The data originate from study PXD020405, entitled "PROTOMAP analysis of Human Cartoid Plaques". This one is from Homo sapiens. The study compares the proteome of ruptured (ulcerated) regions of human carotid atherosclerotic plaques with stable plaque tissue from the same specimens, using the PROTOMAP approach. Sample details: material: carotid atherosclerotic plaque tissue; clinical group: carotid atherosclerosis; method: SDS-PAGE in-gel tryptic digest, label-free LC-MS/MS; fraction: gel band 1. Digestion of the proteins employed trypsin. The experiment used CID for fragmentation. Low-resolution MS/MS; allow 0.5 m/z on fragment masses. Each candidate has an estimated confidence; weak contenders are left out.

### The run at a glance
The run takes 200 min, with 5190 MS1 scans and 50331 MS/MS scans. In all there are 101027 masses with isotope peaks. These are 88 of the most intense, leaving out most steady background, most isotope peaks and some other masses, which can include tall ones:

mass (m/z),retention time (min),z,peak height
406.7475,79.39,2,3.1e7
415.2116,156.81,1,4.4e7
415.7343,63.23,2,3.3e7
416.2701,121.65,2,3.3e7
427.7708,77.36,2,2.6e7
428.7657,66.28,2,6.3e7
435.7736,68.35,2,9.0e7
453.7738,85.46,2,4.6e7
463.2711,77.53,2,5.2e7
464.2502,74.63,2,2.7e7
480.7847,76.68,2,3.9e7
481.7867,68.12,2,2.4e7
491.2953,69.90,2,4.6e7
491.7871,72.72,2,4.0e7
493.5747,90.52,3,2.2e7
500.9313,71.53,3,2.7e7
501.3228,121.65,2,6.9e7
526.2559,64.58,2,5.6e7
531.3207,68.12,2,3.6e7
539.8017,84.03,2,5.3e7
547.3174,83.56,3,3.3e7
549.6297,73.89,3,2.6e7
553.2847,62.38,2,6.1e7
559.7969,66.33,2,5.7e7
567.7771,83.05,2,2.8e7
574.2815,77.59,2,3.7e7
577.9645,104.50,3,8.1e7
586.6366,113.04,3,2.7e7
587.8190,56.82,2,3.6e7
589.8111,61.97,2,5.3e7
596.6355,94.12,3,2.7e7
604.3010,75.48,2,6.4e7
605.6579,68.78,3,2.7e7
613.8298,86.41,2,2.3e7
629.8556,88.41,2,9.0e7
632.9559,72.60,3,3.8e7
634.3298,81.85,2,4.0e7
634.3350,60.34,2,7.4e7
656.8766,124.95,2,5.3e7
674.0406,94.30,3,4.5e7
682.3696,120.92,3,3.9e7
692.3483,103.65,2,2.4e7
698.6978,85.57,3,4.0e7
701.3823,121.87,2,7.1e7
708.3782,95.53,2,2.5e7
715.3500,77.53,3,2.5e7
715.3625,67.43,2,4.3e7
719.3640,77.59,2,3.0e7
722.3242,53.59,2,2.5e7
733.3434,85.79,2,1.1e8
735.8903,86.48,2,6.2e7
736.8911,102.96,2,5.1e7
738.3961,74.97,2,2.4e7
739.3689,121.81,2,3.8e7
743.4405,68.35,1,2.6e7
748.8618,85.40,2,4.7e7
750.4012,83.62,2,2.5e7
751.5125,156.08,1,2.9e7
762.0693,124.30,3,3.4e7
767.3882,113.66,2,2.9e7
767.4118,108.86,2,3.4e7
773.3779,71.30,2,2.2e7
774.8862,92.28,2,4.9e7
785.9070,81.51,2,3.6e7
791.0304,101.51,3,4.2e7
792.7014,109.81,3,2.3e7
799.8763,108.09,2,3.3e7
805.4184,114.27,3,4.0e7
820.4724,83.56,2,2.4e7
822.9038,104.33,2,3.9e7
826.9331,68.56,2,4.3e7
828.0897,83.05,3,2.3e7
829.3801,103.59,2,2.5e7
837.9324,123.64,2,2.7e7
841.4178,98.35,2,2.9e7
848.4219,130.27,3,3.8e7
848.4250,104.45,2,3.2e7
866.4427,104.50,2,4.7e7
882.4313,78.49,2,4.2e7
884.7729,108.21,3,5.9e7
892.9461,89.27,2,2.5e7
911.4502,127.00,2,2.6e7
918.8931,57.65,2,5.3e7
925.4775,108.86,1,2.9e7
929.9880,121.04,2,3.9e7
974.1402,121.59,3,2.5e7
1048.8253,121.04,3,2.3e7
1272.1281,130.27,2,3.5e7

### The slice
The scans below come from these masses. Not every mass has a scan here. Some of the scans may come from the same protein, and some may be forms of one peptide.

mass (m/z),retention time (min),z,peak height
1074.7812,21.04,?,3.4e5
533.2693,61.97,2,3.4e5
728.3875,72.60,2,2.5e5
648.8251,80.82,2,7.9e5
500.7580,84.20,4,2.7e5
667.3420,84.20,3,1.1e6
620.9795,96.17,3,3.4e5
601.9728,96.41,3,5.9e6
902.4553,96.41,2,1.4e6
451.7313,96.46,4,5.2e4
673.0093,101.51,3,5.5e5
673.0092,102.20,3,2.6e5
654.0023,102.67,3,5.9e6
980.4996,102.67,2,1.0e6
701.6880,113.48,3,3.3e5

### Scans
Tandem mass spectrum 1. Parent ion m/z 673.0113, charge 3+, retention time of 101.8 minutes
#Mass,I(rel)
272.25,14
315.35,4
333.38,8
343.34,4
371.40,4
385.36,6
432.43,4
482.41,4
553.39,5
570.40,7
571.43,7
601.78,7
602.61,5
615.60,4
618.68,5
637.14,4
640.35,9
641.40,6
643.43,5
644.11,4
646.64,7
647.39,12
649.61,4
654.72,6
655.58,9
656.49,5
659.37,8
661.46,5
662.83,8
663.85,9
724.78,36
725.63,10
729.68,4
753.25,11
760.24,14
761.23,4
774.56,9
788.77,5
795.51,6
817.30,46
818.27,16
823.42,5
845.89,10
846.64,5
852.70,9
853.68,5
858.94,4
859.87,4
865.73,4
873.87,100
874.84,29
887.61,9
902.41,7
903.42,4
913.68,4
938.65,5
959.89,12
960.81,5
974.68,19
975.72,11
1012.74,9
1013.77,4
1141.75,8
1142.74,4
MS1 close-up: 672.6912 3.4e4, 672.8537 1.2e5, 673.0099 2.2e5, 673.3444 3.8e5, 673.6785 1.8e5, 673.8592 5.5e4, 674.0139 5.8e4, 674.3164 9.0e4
Call: VD[Carbamidomethyl]INAPDVGVQGPDWHLK - 0.80; else [Carbamidomethyl]-VDINAPDVGVQGPDWHLK - 0.10
Localization is not certain.
Source protein: Neuroblast differentiation-associated protein AHNAK (AHNAK, Q09666)
Identified fragments (best match): y6+ 795.51, y13++ 724.78, y14++ 760.24, y15++ 817.30, y16++ 873.87, y17++ 959.89, y17+++ 640.35, b2+ 272.25, b3+ 385.36, b5+ 570.40, b9+ 938.65

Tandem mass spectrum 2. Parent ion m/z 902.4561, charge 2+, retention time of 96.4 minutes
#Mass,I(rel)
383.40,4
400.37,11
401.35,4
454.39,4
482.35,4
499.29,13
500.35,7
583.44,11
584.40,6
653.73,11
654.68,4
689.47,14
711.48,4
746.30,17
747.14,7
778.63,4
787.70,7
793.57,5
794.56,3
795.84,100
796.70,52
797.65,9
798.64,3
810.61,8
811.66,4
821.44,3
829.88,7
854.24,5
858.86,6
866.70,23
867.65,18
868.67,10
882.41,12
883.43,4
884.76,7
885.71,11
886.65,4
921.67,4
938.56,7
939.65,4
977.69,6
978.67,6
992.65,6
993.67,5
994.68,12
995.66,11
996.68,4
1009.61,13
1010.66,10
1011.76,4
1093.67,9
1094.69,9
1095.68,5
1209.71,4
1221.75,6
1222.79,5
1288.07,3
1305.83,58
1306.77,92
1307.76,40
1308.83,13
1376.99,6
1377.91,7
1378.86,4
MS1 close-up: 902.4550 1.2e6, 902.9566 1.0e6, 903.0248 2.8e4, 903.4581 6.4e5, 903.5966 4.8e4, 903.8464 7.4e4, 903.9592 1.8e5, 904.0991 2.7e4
Call: VDVNAPDVQAPDWHLK - 0.99
Source protein: Neuroblast differentiation-associated protein AHNAK (AHNAK, Q09666)
Identified fragments: y4+ 583.44, y7+ 866.70, y8+ 994.68, y9+ 1093.67, y11+ 1305.83, y11++ 653.73, y12+ 1376.99, y13++ 746.30, b5+ 499.29, b7+ 711.48, b8+ 810.61, b9+ 938.56, b10+ 1009.61, b12+ 1221.75, y6-NH3+ 778.63, y8-NH3+ 977.69, b5-NH3+ 482.35, b8-NH3+ 793.57, b9-NH3+ 921.67, b10-NH3+ 992.65, a4+ 400.37, y14++ or y6+ 795.84, y4+ isotope 584.40, b8+ isotope 811.66, b9+ isotope 939.65, b10-NH3+ isotope 993.67, b10+ isotope 1010.66, b12+ isotope 1222.79

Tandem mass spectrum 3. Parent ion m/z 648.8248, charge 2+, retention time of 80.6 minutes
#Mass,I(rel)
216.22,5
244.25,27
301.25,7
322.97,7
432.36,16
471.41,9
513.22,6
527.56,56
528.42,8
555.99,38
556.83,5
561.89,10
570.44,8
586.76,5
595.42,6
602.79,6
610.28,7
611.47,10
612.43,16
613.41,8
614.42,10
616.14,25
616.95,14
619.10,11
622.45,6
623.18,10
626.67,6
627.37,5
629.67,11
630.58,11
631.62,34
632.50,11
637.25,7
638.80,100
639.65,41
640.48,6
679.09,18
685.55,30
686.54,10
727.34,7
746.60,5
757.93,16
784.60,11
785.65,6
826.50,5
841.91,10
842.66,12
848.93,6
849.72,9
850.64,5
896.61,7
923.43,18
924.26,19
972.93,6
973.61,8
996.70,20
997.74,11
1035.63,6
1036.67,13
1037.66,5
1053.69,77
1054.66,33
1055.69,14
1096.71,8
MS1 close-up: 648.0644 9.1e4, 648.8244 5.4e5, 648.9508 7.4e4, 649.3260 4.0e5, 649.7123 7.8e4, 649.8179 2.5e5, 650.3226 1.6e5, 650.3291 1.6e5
Call: GEGPD[Carbamidomethyl]VDVNLPK - 0.20; else GE[Carbamidomethyl]GPDVDVNLPK - 0.20; else [Carbamidomethyl]-GEGPDVDVNLPK - 0.05
Localization is not certain.
Source protein: Neuroblast differentiation-associated protein AHNAK (AHNAK, Q09666), if the peptide is right
Identified fragments (best match): y4+ 471.41, y5+ 570.44, y6+ 685.55, y7+ 784.60, y9+ 1053.69, y9++ 527.56, y10++ 555.99, b5+ 513.22, b6+ 612.43, b7+ 727.34, b8+ 826.50, y11-H2O++ 611.47, b6-NH3+ 595.42, b9-NH3+ 923.43, a3+ 216.22, b3+ or y2+ 244.25, y9-NH3+ or b10-NH3+ 1036.67, b6+ isotope 613.41, y6+ isotope 686.54, y7+ isotope 785.65, y9+ isotope 1054.66

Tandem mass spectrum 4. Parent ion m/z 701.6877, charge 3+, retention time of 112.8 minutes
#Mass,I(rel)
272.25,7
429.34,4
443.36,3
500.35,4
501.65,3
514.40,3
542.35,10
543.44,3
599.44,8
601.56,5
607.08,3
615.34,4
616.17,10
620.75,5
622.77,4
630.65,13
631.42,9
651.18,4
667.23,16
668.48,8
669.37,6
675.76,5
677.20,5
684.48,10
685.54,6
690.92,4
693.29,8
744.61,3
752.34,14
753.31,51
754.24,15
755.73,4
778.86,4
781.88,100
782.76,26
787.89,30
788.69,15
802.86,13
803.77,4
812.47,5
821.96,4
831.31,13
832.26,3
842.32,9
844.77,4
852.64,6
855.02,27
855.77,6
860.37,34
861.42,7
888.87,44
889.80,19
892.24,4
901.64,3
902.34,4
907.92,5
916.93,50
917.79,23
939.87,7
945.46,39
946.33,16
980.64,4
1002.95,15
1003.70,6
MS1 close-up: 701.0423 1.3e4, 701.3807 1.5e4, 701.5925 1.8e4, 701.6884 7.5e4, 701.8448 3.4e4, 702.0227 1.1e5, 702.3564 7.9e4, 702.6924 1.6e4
Call: VD[Carbamidomethyl]IDVPDVNVQGPDWHLK - 0.10; else VDIDVPD[Carbamidomethyl]VNVQGPDWHLK - 0.05; else VDIDVPDVNVQGPDWH[Carbamidomethyl]LK - 0.05; else VDID[Carbamidomethyl]VPDVNVQGPDWHLK - 0.05
Localization is not certain.
Source protein: Neuroblast differentiation-associated protein AHNAK (AHNAK, Q09666), if the peptide is right
Identified fragments (best match): y8+ 980.64, y13++ 753.31, y14++ 802.86, y15++ 860.37, y16++ 916.93, y17++ 1002.95, b2+ 272.25, b4+ 500.35, b5+ 599.44

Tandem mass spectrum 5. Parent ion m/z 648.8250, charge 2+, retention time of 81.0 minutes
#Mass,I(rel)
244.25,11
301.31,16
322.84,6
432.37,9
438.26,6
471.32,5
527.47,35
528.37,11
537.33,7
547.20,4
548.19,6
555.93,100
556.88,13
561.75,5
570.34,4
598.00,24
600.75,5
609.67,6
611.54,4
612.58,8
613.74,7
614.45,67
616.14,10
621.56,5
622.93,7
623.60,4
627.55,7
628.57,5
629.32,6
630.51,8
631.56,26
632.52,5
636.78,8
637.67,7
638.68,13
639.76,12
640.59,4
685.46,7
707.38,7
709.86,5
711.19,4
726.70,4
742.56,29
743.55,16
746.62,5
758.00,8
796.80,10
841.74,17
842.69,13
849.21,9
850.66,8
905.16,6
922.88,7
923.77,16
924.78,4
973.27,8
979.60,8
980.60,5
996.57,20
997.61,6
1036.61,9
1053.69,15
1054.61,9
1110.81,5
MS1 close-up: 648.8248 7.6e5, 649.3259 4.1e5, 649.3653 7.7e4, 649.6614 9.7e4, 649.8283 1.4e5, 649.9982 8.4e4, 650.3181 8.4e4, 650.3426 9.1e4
Call: unassigned

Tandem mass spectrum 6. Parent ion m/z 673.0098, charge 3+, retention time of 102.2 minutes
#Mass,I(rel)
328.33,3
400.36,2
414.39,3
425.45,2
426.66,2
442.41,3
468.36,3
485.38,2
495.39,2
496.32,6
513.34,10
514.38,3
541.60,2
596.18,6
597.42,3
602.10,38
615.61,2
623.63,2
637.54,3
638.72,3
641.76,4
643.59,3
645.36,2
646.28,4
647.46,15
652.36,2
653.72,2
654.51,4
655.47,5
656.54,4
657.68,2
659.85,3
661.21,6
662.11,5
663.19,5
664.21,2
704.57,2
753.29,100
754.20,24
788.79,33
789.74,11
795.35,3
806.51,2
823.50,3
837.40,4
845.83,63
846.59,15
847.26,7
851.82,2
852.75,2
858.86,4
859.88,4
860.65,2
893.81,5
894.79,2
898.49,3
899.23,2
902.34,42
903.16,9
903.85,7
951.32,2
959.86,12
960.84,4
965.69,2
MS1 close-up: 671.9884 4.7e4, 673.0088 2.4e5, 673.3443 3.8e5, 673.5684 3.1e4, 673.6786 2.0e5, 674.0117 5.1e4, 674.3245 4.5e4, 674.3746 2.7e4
Call: VDINAPDVGVQGPDWH[Carbamidomethyl]LK - 0.15; else VDINAPDVGVQGPD[Carbamidomethyl]WHLK - 0.10; else VDINAPD[Carbamidomethyl]VGVQGPDWHLK - 0.10
Localization is not certain.
Source protein: Neuroblast differentiation-associated protein AHNAK (AHNAK, Q09666), if the peptide is right
Identified fragments (best match): y13++ 753.29, y14++ 788.79, y15++ 845.83, y16++ 902.34, y16+++ 602.10, y17++ 959.86, b3+ 328.33, b5+ 513.34, b5+ isotope 514.38

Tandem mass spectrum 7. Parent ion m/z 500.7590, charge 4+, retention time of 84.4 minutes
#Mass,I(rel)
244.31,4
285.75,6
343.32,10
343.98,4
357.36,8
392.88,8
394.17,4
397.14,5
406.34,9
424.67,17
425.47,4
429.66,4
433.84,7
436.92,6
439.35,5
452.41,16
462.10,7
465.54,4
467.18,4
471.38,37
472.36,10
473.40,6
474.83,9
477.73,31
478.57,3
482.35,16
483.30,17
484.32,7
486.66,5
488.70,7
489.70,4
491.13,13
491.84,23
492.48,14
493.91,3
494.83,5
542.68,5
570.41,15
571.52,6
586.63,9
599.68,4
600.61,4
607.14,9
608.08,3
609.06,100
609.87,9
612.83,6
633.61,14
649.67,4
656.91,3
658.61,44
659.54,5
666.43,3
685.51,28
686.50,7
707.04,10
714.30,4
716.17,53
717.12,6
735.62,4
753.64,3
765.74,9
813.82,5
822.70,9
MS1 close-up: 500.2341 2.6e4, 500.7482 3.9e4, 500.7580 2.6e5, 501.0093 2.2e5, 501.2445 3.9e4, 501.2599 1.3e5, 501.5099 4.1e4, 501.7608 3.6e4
Call: ISMPGFKGEGPDVDVNLPK - 0.99
Source protein: Neuroblast differentiation-associated protein AHNAK (AHNAK, Q09666)
Identified fragments: y2+ 244.31, y3+ 357.36, y4+ 471.38, y5+ 570.41, y6+ 685.51, y6++ 343.32, b12++ 609.06, b13++ 658.61, b14++ 716.17, b15++ 765.74, b16++ 822.70, b14-H2O++ 707.04, y4+ isotope 472.36, y5+ isotope 571.52, y6+ isotope 686.50

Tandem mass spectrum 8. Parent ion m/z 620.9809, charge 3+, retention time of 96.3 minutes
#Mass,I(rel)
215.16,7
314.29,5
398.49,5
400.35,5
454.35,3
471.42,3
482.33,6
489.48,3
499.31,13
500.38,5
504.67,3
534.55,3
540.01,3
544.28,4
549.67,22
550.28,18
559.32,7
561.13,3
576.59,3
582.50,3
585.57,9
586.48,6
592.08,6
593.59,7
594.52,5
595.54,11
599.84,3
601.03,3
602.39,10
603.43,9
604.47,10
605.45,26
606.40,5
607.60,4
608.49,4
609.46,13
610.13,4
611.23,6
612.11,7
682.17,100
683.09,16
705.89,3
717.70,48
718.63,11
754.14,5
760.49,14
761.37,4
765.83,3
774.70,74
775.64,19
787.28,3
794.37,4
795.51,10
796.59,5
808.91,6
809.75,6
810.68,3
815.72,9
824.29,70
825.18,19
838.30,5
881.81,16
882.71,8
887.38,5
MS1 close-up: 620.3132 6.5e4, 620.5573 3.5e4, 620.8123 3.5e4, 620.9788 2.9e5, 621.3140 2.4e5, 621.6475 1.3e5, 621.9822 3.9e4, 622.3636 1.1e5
Call: VDVNAPD[Carbamidomethyl]VQAPDWHLK - 0.25; else VDVNAPDVQAPDWH[Carbamidomethyl]LK - 0.10
Localization is not certain.
Source protein: Neuroblast differentiation-associated protein AHNAK (AHNAK, Q09666), if the peptide is right
Identified fragments (best match): y6+ 795.51, y11++ 682.17, y12++ 717.70, y13++ 774.70, y14++ 824.29, y14+++ 549.67, y15++ 881.81, b2+ 215.16, b3+ 314.29, b5+ 499.31, b5+ isotope 500.38, y6+ isotope 796.59

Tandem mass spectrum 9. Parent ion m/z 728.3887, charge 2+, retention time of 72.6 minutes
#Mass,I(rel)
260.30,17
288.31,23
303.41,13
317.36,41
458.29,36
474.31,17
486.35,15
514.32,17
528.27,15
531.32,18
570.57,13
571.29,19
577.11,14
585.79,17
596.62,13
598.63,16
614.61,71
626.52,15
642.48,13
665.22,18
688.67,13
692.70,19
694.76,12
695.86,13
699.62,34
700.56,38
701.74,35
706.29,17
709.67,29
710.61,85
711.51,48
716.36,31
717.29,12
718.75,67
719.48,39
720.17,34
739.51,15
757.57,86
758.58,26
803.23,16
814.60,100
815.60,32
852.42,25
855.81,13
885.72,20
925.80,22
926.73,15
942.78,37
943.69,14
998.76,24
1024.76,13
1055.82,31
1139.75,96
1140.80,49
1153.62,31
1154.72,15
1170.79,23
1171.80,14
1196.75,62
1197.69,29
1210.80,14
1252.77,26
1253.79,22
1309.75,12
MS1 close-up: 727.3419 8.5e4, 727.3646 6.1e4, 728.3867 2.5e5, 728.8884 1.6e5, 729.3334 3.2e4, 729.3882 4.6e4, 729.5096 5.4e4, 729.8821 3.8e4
Call: VEGDLKGPEVD[Carbamidomethyl]IK - 0.30; else VEGDLKGPEVD[Carbamidomethyl]LK - 0.30; else VEGDLKGPE[Carbamidomethyl]VDIK - 0.05
Source protein: Neuroblast differentiation-associated protein AHNAK (AHNAK, Q09666), if the peptide is right
Identified fragments (best match): y2+ 260.30, y6+ 757.57, y7+ 814.60, y8+ 942.78, y9+ 1055.82, y10+ 1170.79, y11++ 614.61, b5+ 514.32, b6+ 642.48, b7+ 699.62, b10+ 1024.76, b11+ 1196.75, b12+ 1309.75, y11-NH3+ 1210.80, a5+ 486.35, parent-H2O++ 719.48, y6+ isotope 758.58, y7+ isotope 815.60, y8+ isotope 943.69, y10+ isotope 1171.80, b11+ isotope 1197.69

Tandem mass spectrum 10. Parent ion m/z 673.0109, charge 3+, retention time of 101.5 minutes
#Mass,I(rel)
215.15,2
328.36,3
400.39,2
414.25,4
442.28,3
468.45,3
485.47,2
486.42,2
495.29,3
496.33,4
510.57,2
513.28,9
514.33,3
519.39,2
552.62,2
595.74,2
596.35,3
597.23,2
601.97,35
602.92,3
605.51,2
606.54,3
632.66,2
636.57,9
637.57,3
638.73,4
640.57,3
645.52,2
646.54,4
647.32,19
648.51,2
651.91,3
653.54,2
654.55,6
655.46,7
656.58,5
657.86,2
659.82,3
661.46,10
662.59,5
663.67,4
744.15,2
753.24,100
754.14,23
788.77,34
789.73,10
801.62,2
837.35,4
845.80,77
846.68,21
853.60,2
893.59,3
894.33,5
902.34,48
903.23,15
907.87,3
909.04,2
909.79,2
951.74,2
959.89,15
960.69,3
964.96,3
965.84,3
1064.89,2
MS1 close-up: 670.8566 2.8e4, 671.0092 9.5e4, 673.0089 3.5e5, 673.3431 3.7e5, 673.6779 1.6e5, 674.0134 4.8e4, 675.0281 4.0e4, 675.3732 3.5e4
Call: unidentified

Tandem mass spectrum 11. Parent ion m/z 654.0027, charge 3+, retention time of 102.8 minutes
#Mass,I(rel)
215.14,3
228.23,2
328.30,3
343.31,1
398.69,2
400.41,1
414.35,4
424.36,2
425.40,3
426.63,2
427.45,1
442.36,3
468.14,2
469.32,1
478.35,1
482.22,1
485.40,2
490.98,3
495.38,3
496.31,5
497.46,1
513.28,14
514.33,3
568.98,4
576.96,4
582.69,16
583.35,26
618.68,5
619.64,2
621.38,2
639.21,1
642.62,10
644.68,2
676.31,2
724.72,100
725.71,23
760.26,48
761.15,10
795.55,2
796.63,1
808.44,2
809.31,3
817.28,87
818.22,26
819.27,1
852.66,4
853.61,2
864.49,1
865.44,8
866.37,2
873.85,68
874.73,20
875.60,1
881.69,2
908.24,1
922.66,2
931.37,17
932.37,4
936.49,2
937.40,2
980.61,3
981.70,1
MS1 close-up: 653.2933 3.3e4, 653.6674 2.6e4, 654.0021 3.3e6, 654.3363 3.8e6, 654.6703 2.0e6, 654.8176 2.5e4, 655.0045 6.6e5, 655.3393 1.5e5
Call: VDINAPDVGVQGPDWHLK - 0.99
Source protein: Neuroblast differentiation-associated protein AHNAK (AHNAK, Q09666)
Identified fragments: y7+ 852.66, y10++ 568.98, y11++ 618.68, y13++ 724.72, y14++ 760.26, y15++ 817.28, y16++ 873.85, y17++ 931.37, b2+ 215.14, b3+ 328.30, b4+ 442.36, b5+ 513.28, b4-NH3+ 425.40, b5-H2O+ 495.38, b5-NH3+ 496.31, a4+ 414.35, y4+ or b12++ 583.35, b5-NH3+ isotope 497.46, b5+ isotope 514.33, y7+ isotope 853.61

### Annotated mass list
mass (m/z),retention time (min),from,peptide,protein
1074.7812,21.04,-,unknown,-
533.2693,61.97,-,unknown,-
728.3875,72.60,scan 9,VEGDLKGPEVD[Carbamidomethyl]IK (only a guess),"AHNAK, if the peptide is right"
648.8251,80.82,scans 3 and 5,GEGPD[Carbamidomethyl]VDVNLPK (only a guess),"AHNAK, if the peptide is right"
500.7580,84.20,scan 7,ISMPGFKGEGPDVDVNLPK,AHNAK
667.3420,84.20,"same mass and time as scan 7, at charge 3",ISMPGFKGEGPDVDVNLPK,AHNAK
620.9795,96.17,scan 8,VDVNAPD[Carbamidomethyl]VQAPDWHLK (only a guess),"AHNAK, if the peptide is right"
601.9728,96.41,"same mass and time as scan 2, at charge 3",VDVNAPDVQAPDWHLK,AHNAK
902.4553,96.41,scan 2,VDVNAPDVQAPDWHLK,AHNAK
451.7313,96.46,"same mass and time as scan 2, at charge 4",VDVNAPDVQAPDWHLK,AHNAK
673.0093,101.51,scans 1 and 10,VD[Carbamidomethyl]INAPDVGVQGPDWHLK (site uncertain),AHNAK
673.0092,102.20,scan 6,VDINAPDVGVQGPDWH[Carbamidomethyl]LK (only a guess),"AHNAK, if the peptide is right"
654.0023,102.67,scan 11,VDINAPDVGVQGPDWHLK,AHNAK
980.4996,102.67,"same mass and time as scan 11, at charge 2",VDINAPDVGVQGPDWHLK,AHNAK
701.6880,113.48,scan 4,VD[Carbamidomethyl]IDVPDVNVQGPDWHLK (only a guess),"AHNAK, if the peptide is right"

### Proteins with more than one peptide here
- Scans 1, 2, 7 and 11: 3 peptides of Neuroblast differentiation-associated protein AHNAK (AHNAK, Q09666). These scans cover residues 2494-2509, 2620-2637 and 2774-2792 of its 5890 residues. Scans 3, 4, 6, 8 and 9 may belong here too.